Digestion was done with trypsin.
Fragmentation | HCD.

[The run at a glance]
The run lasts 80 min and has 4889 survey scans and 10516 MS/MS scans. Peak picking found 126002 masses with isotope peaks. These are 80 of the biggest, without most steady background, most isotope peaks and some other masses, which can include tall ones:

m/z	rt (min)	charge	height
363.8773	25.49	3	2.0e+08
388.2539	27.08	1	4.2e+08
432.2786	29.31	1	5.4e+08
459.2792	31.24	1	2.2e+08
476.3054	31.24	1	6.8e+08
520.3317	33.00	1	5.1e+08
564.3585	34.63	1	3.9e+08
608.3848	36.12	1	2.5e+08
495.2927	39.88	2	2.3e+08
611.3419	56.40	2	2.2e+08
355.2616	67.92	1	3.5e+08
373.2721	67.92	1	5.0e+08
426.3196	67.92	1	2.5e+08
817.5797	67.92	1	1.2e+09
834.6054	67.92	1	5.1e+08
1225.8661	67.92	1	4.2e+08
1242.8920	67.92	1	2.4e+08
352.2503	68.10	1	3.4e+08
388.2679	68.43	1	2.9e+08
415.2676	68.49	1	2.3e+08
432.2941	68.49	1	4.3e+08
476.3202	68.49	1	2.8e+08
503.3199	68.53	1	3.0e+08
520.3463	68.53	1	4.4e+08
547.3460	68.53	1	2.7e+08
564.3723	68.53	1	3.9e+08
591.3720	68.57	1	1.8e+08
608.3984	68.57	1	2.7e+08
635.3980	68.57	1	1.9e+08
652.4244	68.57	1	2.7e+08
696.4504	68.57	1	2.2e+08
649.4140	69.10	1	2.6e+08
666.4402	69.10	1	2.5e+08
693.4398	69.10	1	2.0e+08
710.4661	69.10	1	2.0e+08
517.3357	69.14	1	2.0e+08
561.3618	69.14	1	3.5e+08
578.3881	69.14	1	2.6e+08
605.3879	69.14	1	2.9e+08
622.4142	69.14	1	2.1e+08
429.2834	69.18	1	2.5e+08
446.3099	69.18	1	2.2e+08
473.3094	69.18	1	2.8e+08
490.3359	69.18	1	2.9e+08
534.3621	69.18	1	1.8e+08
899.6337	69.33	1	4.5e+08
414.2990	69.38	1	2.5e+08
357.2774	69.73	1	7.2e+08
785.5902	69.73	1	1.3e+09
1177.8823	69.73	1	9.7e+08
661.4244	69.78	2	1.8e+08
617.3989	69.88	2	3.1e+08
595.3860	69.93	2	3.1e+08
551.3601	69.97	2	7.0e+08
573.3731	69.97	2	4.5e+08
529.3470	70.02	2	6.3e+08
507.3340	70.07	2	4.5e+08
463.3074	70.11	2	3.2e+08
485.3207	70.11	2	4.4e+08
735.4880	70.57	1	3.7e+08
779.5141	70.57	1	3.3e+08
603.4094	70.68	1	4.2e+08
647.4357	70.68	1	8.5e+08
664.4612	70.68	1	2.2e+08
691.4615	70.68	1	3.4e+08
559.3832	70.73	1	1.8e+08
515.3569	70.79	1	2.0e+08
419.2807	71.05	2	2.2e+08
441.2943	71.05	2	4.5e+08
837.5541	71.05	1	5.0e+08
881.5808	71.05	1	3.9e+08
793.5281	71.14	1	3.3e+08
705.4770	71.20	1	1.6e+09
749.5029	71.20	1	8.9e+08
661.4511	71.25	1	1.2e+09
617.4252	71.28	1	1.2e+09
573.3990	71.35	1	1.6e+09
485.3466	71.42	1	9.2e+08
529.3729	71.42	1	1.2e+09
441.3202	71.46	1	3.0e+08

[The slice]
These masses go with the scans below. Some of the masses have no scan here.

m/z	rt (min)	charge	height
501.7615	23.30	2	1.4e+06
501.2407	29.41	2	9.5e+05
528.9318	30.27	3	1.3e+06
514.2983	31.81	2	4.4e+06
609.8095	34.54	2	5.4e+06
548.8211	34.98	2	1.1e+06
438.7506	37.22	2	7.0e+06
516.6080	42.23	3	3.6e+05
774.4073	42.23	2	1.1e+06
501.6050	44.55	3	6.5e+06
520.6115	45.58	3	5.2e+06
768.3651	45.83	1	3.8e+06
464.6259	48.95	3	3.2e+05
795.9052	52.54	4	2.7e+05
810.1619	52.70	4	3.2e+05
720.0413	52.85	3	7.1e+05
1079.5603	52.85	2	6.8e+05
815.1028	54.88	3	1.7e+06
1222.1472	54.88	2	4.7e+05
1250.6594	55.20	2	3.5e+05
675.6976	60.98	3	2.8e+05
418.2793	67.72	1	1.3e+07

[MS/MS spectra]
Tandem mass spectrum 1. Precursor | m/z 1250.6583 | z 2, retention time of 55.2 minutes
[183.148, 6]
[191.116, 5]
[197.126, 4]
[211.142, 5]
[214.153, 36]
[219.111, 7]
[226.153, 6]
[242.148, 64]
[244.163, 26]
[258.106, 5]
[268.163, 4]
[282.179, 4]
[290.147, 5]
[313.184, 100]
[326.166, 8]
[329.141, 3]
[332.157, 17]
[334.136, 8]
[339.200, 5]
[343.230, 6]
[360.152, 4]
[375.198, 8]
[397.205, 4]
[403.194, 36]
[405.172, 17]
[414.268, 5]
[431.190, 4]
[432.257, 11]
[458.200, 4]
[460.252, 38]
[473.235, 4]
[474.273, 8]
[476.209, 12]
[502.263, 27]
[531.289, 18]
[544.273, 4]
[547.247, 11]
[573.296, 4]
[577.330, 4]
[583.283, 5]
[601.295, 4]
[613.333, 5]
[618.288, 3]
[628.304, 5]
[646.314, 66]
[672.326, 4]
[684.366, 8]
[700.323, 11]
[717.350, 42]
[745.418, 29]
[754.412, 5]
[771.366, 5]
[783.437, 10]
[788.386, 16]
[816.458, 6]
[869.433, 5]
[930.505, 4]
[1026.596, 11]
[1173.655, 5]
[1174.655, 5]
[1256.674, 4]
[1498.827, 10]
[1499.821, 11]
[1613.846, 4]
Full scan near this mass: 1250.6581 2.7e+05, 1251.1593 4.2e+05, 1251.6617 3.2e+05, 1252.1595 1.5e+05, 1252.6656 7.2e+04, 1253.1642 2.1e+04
Ion assignments: 183.148 [int(PI-CO)]; 191.116 [int(AF-CO)]; 197.126 [int(VP)]; 211.142 [int(PI)]; 214.153 [a(2)]; 219.111 [int(AF)]; 226.153 [y(2)-H2O]; 242.148 [b(2)]; 244.163 [y(2)]; 258.106 [int(ADA)]; 268.163 [int(AVP)]; 282.179 [int(PLA)]; 290.147 [int(AAF)]; 313.184 [b(3)]; 326.166 [int(DPI)]; 329.141 [int(ADAA)]; 332.157 [int(PAY)]; 334.136 [int(FAD)]; 343.230 [y(3)]; 360.152 [int(DFP)]; 403.194 [int(APAY)]; 405.172 [int(AFAD)]; 414.268 [y(4)]; 432.257 [a(4)]; 460.252 [b(4)]; 473.235 [int(PIDF)]; 502.263 [int(PAYAV)]; 531.289 [b(5)]; 577.330 [y(5)]; 613.333 [int(PLAPAY)]; 628.304 [b(6)-H2O]; 646.314 [b(6)]; 717.350 [b(7)]; 745.418 [y(7)]; 788.386 [b(8)]; 816.458 [y(8)]; 1026.596 [y(10)]; 1173.655 [y(11)]; 1174.655 [y(11) M+1]; 1498.827 [y(14)]; 1499.821 [y(14) M+1]; 1613.846 [y(15)]
Interpretation: [+57.0215]-IAAFADAAVDPIDFPLAPAYAVPK
Chance of being right: 75%
Other candidates: nothing close

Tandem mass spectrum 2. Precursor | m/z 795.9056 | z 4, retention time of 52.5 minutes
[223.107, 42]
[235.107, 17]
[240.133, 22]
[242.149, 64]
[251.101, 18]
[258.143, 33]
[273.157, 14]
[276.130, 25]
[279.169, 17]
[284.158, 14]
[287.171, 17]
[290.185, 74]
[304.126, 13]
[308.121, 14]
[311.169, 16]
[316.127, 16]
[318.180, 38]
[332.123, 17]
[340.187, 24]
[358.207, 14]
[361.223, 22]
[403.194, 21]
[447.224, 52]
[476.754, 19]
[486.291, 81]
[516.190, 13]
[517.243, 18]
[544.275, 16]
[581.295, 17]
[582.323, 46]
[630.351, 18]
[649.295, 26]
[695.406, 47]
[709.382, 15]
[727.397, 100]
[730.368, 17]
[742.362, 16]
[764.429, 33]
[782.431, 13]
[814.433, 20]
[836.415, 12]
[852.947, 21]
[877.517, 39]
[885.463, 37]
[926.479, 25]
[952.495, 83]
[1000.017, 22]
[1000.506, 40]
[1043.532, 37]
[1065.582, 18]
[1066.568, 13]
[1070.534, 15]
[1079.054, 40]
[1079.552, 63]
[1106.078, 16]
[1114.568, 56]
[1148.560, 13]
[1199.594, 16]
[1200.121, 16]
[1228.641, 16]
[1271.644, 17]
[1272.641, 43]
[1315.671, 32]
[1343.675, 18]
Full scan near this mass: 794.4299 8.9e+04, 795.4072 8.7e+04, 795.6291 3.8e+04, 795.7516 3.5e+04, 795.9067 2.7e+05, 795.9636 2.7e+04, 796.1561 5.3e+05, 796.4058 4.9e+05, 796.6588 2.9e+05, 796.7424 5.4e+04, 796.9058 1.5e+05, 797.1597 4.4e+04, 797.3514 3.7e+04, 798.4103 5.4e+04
Ion assignments: 242.149 [b(3)]; 258.143 [y(2)-H2O]; 287.171 [y(5)++]; 308.121 [int(SYG)]; 340.187 [int(PLE)]; 486.291 [y(4)]; 581.295 [int(PGSPLE)]; 630.351 [y(6)]; 709.382 [y(7)-H2O]; 727.397 [y(7)]; 814.433 [y(8)]; 852.947 [y(16)++]; 885.463 [y(9)]; 926.479 [y(17)++]; 1000.017 [y(18)++]; 1000.506 [y(10)]; 1043.532 [y(19)++]; 1070.534 [y(20)-NH3++]; 1079.054 [y(20)++]; 1079.552 [y(20)++ M+1]; 1114.568 [y(21)++]; 1148.560 [b(22)++]; 1271.644 [y(25)++]
Interpretation: IGAFSYGSGLAASFFSFRVSKDASPGSPLEK
Chance of being right: 99%
Other candidates: nothing close

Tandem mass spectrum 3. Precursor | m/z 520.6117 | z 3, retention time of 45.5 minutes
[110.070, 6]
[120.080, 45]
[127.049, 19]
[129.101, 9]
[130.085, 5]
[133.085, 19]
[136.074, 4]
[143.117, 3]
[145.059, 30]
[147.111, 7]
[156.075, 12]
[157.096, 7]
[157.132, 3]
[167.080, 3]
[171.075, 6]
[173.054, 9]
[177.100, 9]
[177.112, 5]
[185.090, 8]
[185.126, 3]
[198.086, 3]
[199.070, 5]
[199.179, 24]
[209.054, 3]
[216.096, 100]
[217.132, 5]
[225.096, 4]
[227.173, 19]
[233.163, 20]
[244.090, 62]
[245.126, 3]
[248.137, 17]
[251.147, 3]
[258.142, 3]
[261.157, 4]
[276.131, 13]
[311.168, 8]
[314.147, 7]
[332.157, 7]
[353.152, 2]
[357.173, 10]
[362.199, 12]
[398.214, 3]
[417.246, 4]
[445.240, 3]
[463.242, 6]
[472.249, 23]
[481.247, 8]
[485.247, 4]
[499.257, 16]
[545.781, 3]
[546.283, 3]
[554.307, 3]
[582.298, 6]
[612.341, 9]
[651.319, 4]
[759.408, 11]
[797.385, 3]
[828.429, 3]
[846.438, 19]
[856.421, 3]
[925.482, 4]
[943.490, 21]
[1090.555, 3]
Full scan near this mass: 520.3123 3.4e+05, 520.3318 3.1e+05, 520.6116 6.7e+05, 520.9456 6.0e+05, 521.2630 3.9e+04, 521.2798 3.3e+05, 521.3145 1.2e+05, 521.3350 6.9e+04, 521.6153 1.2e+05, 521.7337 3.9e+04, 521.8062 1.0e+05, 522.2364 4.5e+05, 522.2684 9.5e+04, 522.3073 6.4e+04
Ion assignments: 110.070 [H immonium]; 120.080 [F immonium]; 129.101 [y(1)-H2O]; 130.085 [y(1)-NH3]; 145.059 [a(1)]; 147.111 [y(1)]; 157.096 [int(PS-CO)]; 157.132 [int(AI-CO)]; 167.080 [int(PS-H2O)]; 173.054 [b(1)]; 185.090 [int(PS)]; 185.126 [int(AI)]; 199.179 [int(IL-CO)]; 216.096 [a(2)]; 217.132 [int(FP-CO)]; 225.096 [int(HS)]; 227.173 [int(IL)]; 233.163 [int(LF-CO)]; 244.090 [b(2)]; 245.126 [int(FP)]; 251.147 [int(IH)]; 258.142 [y(2)-NH3]; 261.157 [int(LF)]; 314.147 [int(FPS-H2O)]; 332.157 [int(FPS)]; 353.152 [int(HSQ)]; 357.173 [b(3)]; 362.199 [y(3)]; 398.214 [int(FIH)]; 445.240 [int(LFPS)]; 463.242 [y(8)-H2O++]; 472.249 [y(8)++]; 481.247 [y(4)-H2O]; 485.247 [int(SFIH)]; 499.257 [y(4)]; 545.781 [y(9)++]; 546.283 [y(9)++ M+1]; 582.298 [int(PSFIH)]; 612.341 [y(5)]; 759.408 [y(6)]; 828.429 [y(7)-H2O]; 846.438 [y(7)]; 925.482 [y(8)-H2O]; 943.490 [y(8)]; 1090.555 [y(9)]
Interpretation: [+57.0215]-DAILFPSFIHSQK
Chance of being right: 45%
Other candidates: [+57.0215]-DALLFPSFIHSQK [45%]

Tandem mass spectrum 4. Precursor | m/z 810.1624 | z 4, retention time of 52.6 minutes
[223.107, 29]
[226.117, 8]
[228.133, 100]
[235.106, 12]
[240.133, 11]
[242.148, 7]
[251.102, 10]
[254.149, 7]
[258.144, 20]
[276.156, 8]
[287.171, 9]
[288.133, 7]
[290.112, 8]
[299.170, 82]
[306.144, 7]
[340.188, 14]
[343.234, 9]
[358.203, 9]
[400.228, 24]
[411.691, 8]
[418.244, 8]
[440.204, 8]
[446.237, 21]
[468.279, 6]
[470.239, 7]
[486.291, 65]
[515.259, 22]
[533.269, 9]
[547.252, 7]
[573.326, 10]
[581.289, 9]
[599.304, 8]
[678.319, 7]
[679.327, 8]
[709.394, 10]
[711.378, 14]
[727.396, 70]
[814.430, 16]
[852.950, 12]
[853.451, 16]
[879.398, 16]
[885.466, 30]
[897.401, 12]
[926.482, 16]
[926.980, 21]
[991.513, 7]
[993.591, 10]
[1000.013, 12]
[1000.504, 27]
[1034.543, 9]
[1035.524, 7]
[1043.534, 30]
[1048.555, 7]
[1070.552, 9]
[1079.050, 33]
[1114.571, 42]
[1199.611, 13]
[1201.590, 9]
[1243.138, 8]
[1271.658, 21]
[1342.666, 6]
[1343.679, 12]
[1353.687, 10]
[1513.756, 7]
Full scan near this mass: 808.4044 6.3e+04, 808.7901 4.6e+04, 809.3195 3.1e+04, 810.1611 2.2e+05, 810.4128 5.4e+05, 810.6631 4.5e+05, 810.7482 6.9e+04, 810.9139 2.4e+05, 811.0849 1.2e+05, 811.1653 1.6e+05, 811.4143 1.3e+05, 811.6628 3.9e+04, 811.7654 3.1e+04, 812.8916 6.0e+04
Against scan 2, this peptide measures about 57.03 Da heavier. The peaks in common include scan 2's y(10), y(16)++, y(17)++, y(18)++, y(19)++, y(20)++, y(21)++ and y(25)++. Shifted by that mass: scan 2's b(3) to 299.170.
Ion assignments: 223.107 [int(SY-CO)]; 228.133 [b(2)]; 235.106 [int(FS)]; 242.148 [int(GLA)]; 251.102 [int(SY)]; 258.144 [y(2)-H2O]; 276.156 [y(2)]; 287.171 [y(5)++]; 288.133 [int(AFS-H2O)]; 299.170 [b(3)]; 306.144 [int(AFS)]; 340.188 [int(PLE)]; 418.244 [a(4)]; 446.237 [b(4)]; 468.279 [y(4)-H2O]; 486.291 [y(4)]; 515.259 [b(5)-H2O]; 533.269 [b(5)]; 573.326 [y(5)]; 581.289 [int(PGSPLE)]; 599.304 [y(12)-H2O++]; 678.319 [b(6)-H2O]; 709.394 [y(7)-H2O]; 727.396 [y(7)]; 814.430 [y(8)]; 852.950 [y(16)++]; 853.451 [y(16)++ M+1]; 879.398 [b(9)-H2O]; 885.466 [y(9)]; 897.401 [b(9)]; 926.482 [y(17)++]; 926.980 [y(17)++ M+1]; 991.513 [y(18)-NH3++]; 1000.013 [y(18)++]; 1000.504 [y(10)]; 1034.543 [y(19)-H2O++]; 1043.534 [y(19)++]; 1070.552 [y(20)-NH3++]; 1079.050 [y(20)++]; 1114.571 [y(21)++]; 1199.611 [y(23)++]; 1243.138 [y(24)++]; 1271.658 [y(25)++]
Interpretation: [+57.0215]-IGAFSYGSGLAASFFSFRVSKDASPGSPLEK
Chance of being right: 75%
Other candidates: nothing close

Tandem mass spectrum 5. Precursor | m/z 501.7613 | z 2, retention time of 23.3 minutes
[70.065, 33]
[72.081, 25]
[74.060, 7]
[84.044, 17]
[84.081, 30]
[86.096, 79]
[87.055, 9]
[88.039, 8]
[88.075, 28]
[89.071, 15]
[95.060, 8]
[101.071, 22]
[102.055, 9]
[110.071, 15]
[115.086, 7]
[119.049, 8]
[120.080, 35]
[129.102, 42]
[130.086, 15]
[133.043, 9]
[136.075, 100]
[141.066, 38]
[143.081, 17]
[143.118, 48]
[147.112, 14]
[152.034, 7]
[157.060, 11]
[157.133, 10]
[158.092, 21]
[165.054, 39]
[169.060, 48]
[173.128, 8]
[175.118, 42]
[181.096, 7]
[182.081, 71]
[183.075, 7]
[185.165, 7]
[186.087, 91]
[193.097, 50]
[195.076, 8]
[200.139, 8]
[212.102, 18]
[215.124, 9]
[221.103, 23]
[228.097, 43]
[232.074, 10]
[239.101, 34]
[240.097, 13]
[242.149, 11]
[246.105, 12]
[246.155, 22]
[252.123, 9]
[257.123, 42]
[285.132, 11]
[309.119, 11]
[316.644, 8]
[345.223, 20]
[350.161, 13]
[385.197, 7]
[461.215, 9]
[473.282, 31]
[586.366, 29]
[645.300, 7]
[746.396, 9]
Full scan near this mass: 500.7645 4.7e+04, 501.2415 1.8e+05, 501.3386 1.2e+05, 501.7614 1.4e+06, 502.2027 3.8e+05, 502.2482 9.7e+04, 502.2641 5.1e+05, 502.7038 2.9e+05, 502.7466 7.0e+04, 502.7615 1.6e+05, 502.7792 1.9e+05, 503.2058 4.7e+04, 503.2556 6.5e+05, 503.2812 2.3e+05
Ion assignments: 72.081 [V immonium]; 84.044 [Q-NH3 immonium]; 86.096 [L/I immonium]; 87.055 [N immonium]; 101.071 [Q immonium]; 133.043 [C(cam) immonium]; 158.092 [a(2)]; 169.060 [b(2)-NH3]; 175.118 [y(1)]; 186.087 [b(2)]; 240.097 [b(3)-NH3]; 246.155 [y(2)]; 257.123 [b(3)]; 345.223 [y(3)]; 473.282 [y(4)]; 586.366 [y(5)]; 746.396 [y(6)]
Interpretation: ANAC[+57.0215]LQVAR
Chance of being right: 99%
Other candidates: nothing close

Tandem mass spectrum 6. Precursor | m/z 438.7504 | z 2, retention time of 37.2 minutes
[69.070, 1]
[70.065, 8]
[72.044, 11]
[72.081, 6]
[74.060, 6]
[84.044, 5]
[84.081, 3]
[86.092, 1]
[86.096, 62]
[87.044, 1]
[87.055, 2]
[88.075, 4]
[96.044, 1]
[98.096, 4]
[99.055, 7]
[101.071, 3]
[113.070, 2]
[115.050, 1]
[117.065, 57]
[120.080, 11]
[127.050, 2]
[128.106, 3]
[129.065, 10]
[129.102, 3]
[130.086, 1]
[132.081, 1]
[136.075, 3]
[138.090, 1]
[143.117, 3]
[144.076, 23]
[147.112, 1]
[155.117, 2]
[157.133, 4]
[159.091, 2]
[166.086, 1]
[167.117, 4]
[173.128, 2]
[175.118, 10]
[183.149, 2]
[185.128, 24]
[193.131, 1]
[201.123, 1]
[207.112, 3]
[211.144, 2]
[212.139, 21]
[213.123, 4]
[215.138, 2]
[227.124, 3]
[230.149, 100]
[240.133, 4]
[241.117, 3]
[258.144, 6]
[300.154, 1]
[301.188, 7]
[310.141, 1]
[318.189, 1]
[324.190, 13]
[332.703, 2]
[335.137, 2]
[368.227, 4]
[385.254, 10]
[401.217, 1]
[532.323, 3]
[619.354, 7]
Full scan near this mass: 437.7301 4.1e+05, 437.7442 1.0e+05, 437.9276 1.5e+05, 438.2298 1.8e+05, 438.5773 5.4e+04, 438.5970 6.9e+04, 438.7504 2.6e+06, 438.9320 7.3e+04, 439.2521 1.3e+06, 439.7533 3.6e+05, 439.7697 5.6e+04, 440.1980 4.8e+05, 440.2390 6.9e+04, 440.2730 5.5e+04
Ion assignments: 70.065 [P immonium]; 86.096 [L/I immonium]; 117.065 [a(1)]; 120.080 [F immonium]; 173.128 [int(IS-CO)]; 175.118 [y(1)]; 183.149 [int(LP-CO)]; 201.123 [int(IS)]; 211.144 [int(LP)]; 230.149 [a(2)]; 240.133 [b(2)-H2O]; 258.144 [b(2)]; 368.227 [y(3)-NH3]; 385.254 [y(3)]; 532.323 [y(4)]; 619.354 [y(5)]
Interpretation: [+57.0215]-SISFLPR
Chance of being right: 15%
Other candidates: SVASFLPR [15%]

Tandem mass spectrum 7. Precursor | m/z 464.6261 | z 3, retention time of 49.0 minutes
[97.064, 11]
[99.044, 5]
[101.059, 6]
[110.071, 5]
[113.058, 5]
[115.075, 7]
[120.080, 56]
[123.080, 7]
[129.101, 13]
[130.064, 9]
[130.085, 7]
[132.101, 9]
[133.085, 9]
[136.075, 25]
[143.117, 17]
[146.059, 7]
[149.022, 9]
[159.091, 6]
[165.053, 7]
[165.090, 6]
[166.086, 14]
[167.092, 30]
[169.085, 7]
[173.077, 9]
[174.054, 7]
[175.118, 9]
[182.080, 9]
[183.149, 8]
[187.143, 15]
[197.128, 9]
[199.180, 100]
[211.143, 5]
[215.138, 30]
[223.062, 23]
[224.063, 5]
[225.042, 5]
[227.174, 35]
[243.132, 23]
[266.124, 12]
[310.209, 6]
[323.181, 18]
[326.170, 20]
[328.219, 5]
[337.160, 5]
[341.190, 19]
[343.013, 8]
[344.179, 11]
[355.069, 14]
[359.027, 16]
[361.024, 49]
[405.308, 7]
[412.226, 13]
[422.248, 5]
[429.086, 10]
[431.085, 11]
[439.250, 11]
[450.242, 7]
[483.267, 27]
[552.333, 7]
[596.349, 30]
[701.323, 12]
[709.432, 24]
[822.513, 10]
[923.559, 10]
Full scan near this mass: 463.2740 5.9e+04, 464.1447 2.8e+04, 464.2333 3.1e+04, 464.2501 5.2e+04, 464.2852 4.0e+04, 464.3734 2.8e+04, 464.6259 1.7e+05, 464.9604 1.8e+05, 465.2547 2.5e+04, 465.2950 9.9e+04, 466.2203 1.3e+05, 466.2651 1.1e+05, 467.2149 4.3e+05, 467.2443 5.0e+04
Ion assignments: 110.071 [H immonium]; 129.101 [y(1)-H2O]; 130.085 [y(1)-NH3]; 199.180 [a(2)]; 227.174 [b(2)]; 310.209 [int(TLL-H2O)]; 323.181 [y(2)-H2O]; 326.170 [int(LET-H2O)]; 328.219 [int(TLL)]; 337.160 [int(AAH[+57.0215])]; 341.190 [y(2)]; 344.179 [int(LET)]; 412.226 [y(3)]; 450.242 [int(LAAH[+57.0215])]; 483.267 [y(4)]; 552.333 [b(5)-H2O]; 596.349 [y(5)]; 709.432 [y(6)]; 822.513 [y(7)]; 923.559 [y(8)]
Interpretation: ILLETLLLAAH[+57.0215]K
Chance of being right: 75%
Other candidates: nothing close

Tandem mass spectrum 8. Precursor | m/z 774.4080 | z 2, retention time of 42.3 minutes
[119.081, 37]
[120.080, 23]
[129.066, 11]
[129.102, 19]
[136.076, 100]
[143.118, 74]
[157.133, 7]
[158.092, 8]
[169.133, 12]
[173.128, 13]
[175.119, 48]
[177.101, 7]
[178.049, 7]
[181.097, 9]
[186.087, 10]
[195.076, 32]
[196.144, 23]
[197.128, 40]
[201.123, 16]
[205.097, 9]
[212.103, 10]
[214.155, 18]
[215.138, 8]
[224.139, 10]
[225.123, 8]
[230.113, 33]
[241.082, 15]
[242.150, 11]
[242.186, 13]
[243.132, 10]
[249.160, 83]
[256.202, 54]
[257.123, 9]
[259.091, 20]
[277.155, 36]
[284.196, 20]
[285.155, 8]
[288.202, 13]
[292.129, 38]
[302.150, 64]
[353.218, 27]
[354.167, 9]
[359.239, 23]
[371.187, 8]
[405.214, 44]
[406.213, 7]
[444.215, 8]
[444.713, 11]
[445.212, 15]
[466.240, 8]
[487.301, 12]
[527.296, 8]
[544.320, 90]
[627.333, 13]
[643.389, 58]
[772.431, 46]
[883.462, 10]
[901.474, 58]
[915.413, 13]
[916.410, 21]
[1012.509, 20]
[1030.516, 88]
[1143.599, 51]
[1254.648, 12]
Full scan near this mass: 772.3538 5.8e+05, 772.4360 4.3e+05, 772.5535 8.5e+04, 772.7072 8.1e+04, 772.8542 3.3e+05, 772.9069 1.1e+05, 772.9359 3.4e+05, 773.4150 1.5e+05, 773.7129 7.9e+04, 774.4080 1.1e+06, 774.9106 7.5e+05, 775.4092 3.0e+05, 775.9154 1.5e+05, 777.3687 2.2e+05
Ion assignments: 136.076 [Y immonium]; 158.092 [y(1)-NH3]; 175.119 [y(1)]; 186.087 [int(GQ)]; 214.155 [int(QI-CO)]; 215.138 [int(IE-CO)]; 225.123 [int(IE-H2O)]; 241.082 [int(EE-H2O)]; 242.150 [int(QI)]; 243.132 [int(IE)]; 249.160 [a(2)]; 257.123 [int(GQA)]; 259.091 [int(EE)]; 277.155 [b(2)]; 285.155 [int(VGQ)]; 288.202 [y(2)]; 292.129 [int(YQ)]; 359.239 [y(3)]; 405.214 [b(3)]; 487.301 [y(4)]; 527.296 [y(5)-NH3]; 544.320 [y(5)]; 627.333 [y(11)-H2O++]; 643.389 [y(6)]; 772.431 [y(7)]; 883.462 [y(8)-H2O]; 901.474 [y(8)]; 1012.509 [y(9)-H2O]; 1030.516 [y(9)]; 1143.599 [y(10)]
Interpretation: LYQIEEEVGQAIR
Chance of being right: 99%
Other candidates: nothing close

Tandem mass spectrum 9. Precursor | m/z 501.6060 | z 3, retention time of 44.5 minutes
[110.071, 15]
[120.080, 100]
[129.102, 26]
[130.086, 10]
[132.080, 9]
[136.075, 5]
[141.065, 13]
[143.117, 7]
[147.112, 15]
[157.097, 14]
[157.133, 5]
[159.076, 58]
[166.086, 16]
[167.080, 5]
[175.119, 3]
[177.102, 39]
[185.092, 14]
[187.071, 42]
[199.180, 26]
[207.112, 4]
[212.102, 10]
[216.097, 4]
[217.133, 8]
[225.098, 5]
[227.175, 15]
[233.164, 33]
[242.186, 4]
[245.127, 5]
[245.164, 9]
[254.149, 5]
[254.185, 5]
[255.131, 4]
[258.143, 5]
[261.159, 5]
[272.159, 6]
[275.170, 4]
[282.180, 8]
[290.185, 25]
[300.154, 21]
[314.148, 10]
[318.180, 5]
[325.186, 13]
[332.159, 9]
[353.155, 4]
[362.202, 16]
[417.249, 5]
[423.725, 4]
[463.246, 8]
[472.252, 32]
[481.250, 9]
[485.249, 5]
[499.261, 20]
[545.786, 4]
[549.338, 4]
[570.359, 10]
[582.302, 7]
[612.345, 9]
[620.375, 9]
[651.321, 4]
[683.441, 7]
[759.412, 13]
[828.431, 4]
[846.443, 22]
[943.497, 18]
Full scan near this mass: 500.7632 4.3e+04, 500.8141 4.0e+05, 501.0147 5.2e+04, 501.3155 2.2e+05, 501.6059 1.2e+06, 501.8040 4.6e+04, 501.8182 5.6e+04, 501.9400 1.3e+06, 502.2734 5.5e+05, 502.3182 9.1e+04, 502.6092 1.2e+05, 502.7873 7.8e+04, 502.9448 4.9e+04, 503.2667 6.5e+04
Ion assignments: 110.071 [H immonium]; 120.080 [F immonium]; 129.102 [y(1)-H2O]; 130.086 [y(1)-NH3]; 147.112 [y(1)]; 157.097 [int(PS-CO)]; 159.076 [a(2)]; 167.080 [int(PS-H2O)]; 185.092 [int(PS)]; 187.071 [b(2)]; 199.180 [int(IL-CO)]; 216.097 [int(SQ)]; 217.133 [int(FP-CO)]; 225.098 [int(HS)]; 227.175 [int(IL)]; 233.164 [int(LF-CO)]; 245.127 [int(FP)]; 258.143 [y(2)-NH3]; 261.159 [int(LF)]; 272.159 [a(3)]; 275.170 [y(2)]; 300.154 [b(3)]; 314.148 [int(FPS-H2O)]; 332.159 [int(FPS)]; 353.155 [int(HSQ)]; 362.202 [y(3)]; 423.725 [y(7)++]; 463.246 [y(8)-H2O++]; 472.252 [y(8)++]; 481.250 [y(4)-H2O]; 485.249 [int(SFIH)]; 499.261 [y(4)]; 545.786 [y(9)++]; 582.302 [int(PSFIH)]; 612.345 [y(5)]; 759.412 [y(6)]; 828.431 [y(7)-H2O]; 846.443 [y(7)]; 943.497 [y(8)]
Interpretation: DAILFPSFIHSQK
Chance of being right: 70%
Other candidates: DALLFPSFIHSQK [25%]

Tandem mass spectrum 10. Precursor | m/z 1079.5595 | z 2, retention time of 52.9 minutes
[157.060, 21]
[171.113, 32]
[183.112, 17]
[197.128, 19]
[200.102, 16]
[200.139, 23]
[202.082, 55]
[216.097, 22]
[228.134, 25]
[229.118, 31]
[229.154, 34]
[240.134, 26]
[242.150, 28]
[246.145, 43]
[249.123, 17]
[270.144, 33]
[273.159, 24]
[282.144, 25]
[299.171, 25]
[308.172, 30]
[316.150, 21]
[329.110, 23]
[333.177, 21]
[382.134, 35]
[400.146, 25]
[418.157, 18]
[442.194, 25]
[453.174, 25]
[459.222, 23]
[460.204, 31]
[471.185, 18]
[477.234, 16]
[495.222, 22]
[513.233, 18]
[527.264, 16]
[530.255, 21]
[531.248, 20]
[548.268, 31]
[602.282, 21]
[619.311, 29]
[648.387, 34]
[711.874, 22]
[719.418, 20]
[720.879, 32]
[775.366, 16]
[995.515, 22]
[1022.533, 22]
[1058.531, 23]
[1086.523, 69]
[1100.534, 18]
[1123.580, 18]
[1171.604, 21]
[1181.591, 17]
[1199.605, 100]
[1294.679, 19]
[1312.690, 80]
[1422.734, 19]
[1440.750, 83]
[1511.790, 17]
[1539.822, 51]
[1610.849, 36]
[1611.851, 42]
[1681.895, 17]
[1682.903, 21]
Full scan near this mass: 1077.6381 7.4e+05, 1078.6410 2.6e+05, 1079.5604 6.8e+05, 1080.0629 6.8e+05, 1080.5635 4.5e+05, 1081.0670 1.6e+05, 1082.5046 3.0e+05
Ion assignments: 171.113 [b(2)]; 200.102 [int(AAG)]; 202.082 [int(SN)]; 216.097 [int(AGS)]; 228.134 [y(2)-H2O]; 229.118 [y(2)-NH3]; 242.150 [int(IQ)]; 246.145 [y(2)]; 249.123 [int(FT)]; 299.171 [int(QVA)]; 308.172 [int(GHL)]; 316.150 [y(3)-NH3]; 333.177 [y(3)]; 459.222 [y(5)-H2O]; 460.204 [y(5)-NH3]; 477.234 [y(5)]; 530.255 [y(6)-H2O]; 548.268 [y(6)]; 602.282 [y(7)-NH3]; 619.311 [y(7)]; 711.874 [b(14)-H2O++]; 720.879 [b(14)++]; 775.366 [b(8)-H2O]; 1058.531 [a(11)]; 1086.523 [b(11)]; 1181.591 [b(12)-H2O]; 1199.605 [b(12)]; 1294.679 [b(13)-H2O]; 1312.690 [b(13)]; 1422.734 [b(14)-H2O]; 1440.750 [b(14)]; 1539.822 [b(15)]; 1610.849 [b(16)]; 1611.851 [b(16) M+1]; 1681.895 [b(17)]; 1682.903 [b(17) M+1]
Interpretation: VAFTGSTEVGHLIQVAAGSSNL
Chance of being right: 99%
Other candidates: nothing close

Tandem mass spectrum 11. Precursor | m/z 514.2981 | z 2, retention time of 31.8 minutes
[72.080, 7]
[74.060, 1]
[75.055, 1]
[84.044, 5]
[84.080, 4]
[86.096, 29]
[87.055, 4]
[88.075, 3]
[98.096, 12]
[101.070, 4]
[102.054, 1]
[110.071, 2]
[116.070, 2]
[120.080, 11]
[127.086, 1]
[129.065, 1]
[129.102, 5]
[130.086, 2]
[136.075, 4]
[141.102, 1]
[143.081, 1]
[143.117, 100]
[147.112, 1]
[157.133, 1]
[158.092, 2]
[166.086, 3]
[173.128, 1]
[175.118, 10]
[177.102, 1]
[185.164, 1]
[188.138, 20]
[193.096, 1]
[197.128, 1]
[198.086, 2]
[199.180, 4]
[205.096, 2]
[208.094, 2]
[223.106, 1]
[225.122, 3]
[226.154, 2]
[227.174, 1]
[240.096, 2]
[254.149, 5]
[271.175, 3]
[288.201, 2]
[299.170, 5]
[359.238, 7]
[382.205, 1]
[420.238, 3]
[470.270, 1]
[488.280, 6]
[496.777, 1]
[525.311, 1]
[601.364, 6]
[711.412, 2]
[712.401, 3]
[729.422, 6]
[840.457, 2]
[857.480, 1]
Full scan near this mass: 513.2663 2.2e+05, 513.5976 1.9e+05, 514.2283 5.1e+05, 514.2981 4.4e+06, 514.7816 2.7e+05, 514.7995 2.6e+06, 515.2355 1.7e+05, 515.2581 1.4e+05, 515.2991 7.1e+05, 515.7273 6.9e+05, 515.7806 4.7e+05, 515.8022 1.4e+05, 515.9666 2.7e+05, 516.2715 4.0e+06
Ion assignments: 84.044 [E-H2O immonium]; 86.096 [L/I immonium]; 101.070 [Q immonium]; 102.054 [E immonium]; 143.117 [a(1)]; 158.092 [y(1)-NH3]; 175.118 [y(1)]; 271.175 [a(2)]; 288.201 [y(2)]; 299.170 [b(2)]; 359.238 [y(3)]; 420.238 [y(7)-H2O++]; 470.270 [y(4)-H2O]; 488.280 [y(4)]; 601.364 [y(5)]; 711.412 [y(6)-H2O]; 712.401 [y(6)-NH3]; 729.422 [y(6)]; 840.457 [y(7)-NH3]; 857.480 [y(7)]
Interpretation: [+57.0215]-LQQLEALR
Chance of being right: 90%
Other candidates: nothing close

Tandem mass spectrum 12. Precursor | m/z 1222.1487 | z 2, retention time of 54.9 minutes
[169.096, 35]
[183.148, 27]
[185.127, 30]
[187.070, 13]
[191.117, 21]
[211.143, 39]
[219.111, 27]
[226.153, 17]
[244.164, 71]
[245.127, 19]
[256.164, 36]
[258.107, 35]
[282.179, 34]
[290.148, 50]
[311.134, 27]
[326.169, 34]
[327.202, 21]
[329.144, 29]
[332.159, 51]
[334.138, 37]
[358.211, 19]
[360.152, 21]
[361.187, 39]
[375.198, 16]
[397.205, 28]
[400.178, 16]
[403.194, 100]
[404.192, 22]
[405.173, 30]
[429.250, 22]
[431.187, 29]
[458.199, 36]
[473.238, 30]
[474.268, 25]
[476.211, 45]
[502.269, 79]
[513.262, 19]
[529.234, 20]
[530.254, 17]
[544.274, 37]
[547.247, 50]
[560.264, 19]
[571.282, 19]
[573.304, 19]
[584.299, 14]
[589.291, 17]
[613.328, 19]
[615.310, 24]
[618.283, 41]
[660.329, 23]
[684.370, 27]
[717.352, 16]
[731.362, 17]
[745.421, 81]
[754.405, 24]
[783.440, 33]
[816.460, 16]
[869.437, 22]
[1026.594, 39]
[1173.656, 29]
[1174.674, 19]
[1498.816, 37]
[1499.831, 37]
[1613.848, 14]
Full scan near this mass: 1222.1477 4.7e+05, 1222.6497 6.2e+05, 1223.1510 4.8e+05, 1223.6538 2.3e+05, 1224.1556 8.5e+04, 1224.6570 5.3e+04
Ion assignments: 185.127 [b(2)]; 226.153 [y(2)-H2O]; 244.164 [y(2)]; 256.164 [b(3)]; 258.107 [int(ADA)]; 282.179 [int(PLA)]; 290.148 [int(AAF)]; 326.169 [int(DPI)]; 329.144 [int(ADAA)]; 332.159 [int(PAY)]; 334.138 [int(FAD)]; 358.211 [int(FPL)]; 360.152 [int(DFP)]; 361.187 [int(AAFA)]; 403.194 [int(APAY)]; 405.173 [int(AFAD)]; 429.250 [int(FPLA)]; 473.238 [int(PIDF)]; 474.268 [b(5)]; 571.282 [b(6)-H2O]; 589.291 [b(6)]; 613.328 [int(PLAPAY)]; 660.329 [b(7)]; 731.362 [b(8)]; 745.421 [y(7)]; 816.460 [y(8)]; 1026.594 [y(10)]; 1173.656 [y(11)]; 1498.816 [y(14)]; 1499.831 [y(14) M+1]; 1613.848 [y(15)]
Interpretation: IAAFADAAVDPIDFPLAPAYAVPK
Chance of being right: 99%
Other candidates: nothing close

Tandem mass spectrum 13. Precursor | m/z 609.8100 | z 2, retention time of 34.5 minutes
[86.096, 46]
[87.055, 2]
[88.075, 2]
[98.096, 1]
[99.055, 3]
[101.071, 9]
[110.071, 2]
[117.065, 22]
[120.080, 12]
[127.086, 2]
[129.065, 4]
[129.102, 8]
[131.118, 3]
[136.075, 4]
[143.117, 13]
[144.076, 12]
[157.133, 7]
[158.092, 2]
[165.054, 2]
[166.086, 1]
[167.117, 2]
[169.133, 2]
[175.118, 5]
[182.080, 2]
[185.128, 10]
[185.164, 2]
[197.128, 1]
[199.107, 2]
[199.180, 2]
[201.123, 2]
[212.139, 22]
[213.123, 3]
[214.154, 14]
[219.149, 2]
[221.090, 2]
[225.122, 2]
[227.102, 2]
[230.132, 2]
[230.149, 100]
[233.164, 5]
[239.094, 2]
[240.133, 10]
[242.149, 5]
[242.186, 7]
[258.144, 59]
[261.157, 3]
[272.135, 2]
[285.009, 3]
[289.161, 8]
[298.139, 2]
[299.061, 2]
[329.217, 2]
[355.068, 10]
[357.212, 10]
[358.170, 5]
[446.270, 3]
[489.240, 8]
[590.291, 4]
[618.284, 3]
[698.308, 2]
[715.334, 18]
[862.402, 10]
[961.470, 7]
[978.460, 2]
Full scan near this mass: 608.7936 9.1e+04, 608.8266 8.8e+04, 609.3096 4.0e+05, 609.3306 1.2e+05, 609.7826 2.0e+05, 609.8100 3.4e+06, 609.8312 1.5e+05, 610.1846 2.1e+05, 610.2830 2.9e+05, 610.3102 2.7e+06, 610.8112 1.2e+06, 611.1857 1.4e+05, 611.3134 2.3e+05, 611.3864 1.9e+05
Ion assignments: 86.096 [L/I immonium]; 87.055 [N immonium]; 117.065 [a(1)]; 120.080 [F immonium]; 158.092 [y(1)-NH3]; 175.118 [y(1)]; 199.107 [int(PE-CO)]; 227.102 [int(PE)]; 230.149 [a(2)]; 240.133 [b(2)-H2O]; 258.144 [b(2)]; 272.135 [y(2)-NH3]; 289.161 [y(2)]; 298.139 [int(PEA)]; 329.217 [a(3)]; 357.212 [b(3)]; 358.170 [y(6)++]; 489.240 [y(4)]; 618.284 [y(5)]; 698.308 [y(6)-NH3]; 715.334 [y(6)]; 862.402 [y(7)]; 961.470 [y(8)]
Interpretation: [+57.0215]-SLVFPEAENR
Chance of being right: 70%
Other candidates: nothing close

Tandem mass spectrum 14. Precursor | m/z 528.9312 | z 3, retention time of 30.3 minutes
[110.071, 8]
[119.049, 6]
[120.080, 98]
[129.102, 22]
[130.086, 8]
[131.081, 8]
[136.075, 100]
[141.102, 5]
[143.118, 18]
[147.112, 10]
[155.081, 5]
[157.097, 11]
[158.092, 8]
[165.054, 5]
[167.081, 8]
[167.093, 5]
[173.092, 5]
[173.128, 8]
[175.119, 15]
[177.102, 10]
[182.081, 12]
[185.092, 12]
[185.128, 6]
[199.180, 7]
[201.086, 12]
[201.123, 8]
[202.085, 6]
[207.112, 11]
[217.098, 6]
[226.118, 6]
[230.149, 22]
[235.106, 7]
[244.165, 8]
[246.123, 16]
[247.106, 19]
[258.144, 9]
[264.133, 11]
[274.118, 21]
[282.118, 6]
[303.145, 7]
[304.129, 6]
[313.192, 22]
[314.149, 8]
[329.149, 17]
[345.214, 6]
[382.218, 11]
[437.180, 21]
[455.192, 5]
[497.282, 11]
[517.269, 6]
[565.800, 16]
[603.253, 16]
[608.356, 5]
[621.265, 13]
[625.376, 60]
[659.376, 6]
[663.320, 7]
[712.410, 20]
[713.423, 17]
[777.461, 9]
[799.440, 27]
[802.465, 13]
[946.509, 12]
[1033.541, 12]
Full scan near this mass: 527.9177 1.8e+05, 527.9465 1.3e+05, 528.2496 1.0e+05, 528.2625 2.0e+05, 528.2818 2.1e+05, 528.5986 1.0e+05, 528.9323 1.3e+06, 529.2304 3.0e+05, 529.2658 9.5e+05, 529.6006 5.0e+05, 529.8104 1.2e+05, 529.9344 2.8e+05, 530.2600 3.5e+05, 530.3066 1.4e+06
Ion assignments: 120.080 [F immonium]; 129.102 [y(1)-H2O]; 130.086 [y(1)-NH3]; 136.075 [Y immonium]; 147.112 [y(1)]; 157.097 [int(PS-CO)]; 167.081 [int(PS-H2O)]; 185.092 [int(PS)]; 207.112 [int(SF-CO)]; 217.098 [int(SF-H2O)]; 226.118 [int(PQ)]; 235.106 [int(SF)]; 244.165 [y(2)]; 264.133 [a(2)]; 274.118 [b(2)-H2O]; 313.192 [y(5)++]; 382.218 [int(PQR)]; 437.180 [b(3)-H2O]; 455.192 [b(3)]; 517.269 [y(9)++]; 565.800 [y(10)++]; 608.356 [y(5)-NH3]; 621.265 [b(5)-H2O]; 625.376 [y(5)]; 712.410 [y(6)]; 799.440 [y(7)]; 946.509 [y(8)]; 1033.541 [y(9)]
Interpretation: QYYPSFSSPQRPK
Chance of being right: 99%
Other candidates: nothing close

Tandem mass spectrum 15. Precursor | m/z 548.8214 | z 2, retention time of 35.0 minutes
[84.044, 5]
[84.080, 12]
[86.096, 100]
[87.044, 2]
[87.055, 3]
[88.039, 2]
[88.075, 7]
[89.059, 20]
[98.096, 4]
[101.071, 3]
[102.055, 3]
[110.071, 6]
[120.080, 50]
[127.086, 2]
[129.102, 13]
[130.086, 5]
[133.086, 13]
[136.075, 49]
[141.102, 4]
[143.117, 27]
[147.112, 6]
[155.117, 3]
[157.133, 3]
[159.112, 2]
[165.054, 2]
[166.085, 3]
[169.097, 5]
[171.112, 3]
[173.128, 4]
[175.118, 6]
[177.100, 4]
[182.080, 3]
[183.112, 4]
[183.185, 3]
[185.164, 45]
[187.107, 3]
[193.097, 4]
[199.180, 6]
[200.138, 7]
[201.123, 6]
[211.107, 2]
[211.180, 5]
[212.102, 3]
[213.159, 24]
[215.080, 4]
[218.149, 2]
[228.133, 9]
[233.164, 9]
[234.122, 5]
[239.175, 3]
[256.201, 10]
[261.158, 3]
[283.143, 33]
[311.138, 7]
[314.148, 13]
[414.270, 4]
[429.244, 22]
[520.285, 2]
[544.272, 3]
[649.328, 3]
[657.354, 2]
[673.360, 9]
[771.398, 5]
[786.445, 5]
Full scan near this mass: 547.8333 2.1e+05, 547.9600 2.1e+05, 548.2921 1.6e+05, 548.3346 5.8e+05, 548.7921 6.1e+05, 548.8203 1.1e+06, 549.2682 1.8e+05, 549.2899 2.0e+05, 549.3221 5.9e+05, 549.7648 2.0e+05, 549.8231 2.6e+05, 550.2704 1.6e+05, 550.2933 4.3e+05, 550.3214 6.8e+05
Ion assignments: 84.080 [K-NH3 immonium]; 86.096 [L/I immonium]; 87.055 [N immonium]; 88.039 [D immonium]; 129.102 [y(1)-H2O]; 130.086 [y(1)-NH3]; 147.112 [y(1)]; 185.164 [a(2)]; 200.138 [y(2)-H2O]; 201.123 [y(2)-NH3]; 213.159 [b(2)]; 218.149 [y(2)]; 429.244 [y(4)]; 544.272 [y(5)]; 657.354 [y(6)]; 771.398 [y(7)]
Interpretation: VLINIDPNAK
Chance of being right: 95%
Other candidates: nothing close

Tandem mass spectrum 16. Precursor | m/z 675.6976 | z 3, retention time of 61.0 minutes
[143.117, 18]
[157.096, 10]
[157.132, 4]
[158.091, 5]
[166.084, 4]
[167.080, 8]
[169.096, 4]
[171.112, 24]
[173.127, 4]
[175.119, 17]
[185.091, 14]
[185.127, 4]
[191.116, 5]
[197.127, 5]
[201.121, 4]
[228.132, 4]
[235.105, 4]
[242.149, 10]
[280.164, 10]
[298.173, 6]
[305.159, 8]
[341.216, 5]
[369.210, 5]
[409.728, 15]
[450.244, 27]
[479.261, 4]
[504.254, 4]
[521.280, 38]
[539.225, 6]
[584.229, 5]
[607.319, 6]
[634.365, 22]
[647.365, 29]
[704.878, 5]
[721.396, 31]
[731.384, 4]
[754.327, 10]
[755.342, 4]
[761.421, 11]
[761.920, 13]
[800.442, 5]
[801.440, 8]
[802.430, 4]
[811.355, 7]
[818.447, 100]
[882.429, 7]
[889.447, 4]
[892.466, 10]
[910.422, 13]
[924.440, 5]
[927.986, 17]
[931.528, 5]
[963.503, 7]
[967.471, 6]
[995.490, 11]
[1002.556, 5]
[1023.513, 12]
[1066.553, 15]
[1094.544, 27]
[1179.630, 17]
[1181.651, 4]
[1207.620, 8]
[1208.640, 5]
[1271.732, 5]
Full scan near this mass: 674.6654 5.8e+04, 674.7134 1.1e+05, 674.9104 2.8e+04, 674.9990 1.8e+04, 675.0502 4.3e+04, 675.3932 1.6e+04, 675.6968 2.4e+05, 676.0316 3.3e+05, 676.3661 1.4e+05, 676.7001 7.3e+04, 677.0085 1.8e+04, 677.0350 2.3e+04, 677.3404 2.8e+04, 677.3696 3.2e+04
Ion assignments: 143.117 [a(2)]; 157.096 [int(GV)]; 157.132 [int(LA-CO)]; 158.091 [y(1)-NH3]; 167.080 [int(PS-H2O)]; 171.112 [b(2)]; 173.127 [int(SI-CO)]; 175.119 [y(1)]; 185.091 [int(PS)]; 185.127 [int(LA)]; 201.121 [int(SI)]; 242.149 [b(3)]; 280.164 [int(LPS-H2O)]; 298.173 [int(LPS)]; 305.159 [y(2)-NH3]; 341.216 [int(GVLA)]; 369.210 [int(ALPS)]; 409.728 [y(8)++]; 450.244 [y(4)]; 504.254 [y(5)-NH3]; 521.280 [y(5)]; 634.365 [y(6)]; 704.878 [y(14)++]; 721.396 [y(7)]; 754.327 [b(7)]; 761.421 [y(15)++]; 761.920 [y(15)++ M+1]; 800.442 [y(8)-H2O]; 811.355 [b(8)]; 818.447 [y(8)]; 882.429 [a(9)]; 892.466 [y(17)++]; 910.422 [b(9)]; 927.986 [y(18)++]; 931.528 [y(9)]; 963.503 [y(19)++]; 1002.556 [y(10)]; 1023.513 [b(10)]; 1066.553 [a(11)]; 1094.544 [b(11)]; 1179.630 [a(12)]; 1207.620 [b(12)]; 1271.732 [y(13)]
Interpretation: VAAFDLDGVLALPSIAGAFR + a sodium ion in place of a proton (+21.982 Da) (site open)
Chance of being right: 90%
Other candidates: nothing close

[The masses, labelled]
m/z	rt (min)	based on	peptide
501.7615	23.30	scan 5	ANAC[+57.0215]LQVAR
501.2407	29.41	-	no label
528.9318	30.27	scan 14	QYYPSFSSPQRPK
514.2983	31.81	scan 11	[+57.0215]-LQQLEALR
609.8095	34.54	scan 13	[+57.0215]-SLVFPEAENR (uncertain)
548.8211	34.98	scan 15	VLINIDPNAK
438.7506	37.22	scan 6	[+57.0215]-SISFLPR (only a guess)
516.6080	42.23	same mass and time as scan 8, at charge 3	LYQIEEEVGQAIR
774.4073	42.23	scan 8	LYQIEEEVGQAIR
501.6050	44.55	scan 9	DAILFPSFIHSQK (I or L uncertain)
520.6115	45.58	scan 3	[+57.0215]-DAILFPSFIHSQK (I or L uncertain)
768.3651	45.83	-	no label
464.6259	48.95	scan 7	ILLETLLLAAH[+57.0215]K (uncertain)
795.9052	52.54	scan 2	IGAFSYGSGLAASFFSFRVSKDASPGSPLEK
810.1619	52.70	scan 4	[+57.0215]-IGAFSYGSGLAASFFSFRVSKDASPGSPLEK (uncertain)
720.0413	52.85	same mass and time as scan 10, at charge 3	VAFTGSTEVGHLIQVAAGSSNL
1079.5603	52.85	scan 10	VAFTGSTEVGHLIQVAAGSSNL
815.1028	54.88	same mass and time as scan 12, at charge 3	IAAFADAAVDPIDFPLAPAYAVPK
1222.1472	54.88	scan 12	IAAFADAAVDPIDFPLAPAYAVPK
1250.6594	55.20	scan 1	[+57.0215]-IAAFADAAVDPIDFPLAPAYAVPK (uncertain)
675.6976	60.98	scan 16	VAAFDLDGVLALPSIAGAFR plus a sodium ion in place of a proton (+21.982 Da), site not determined
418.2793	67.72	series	likely an ethoxylated polymer, in a series 44.026 Da apart in neutral mass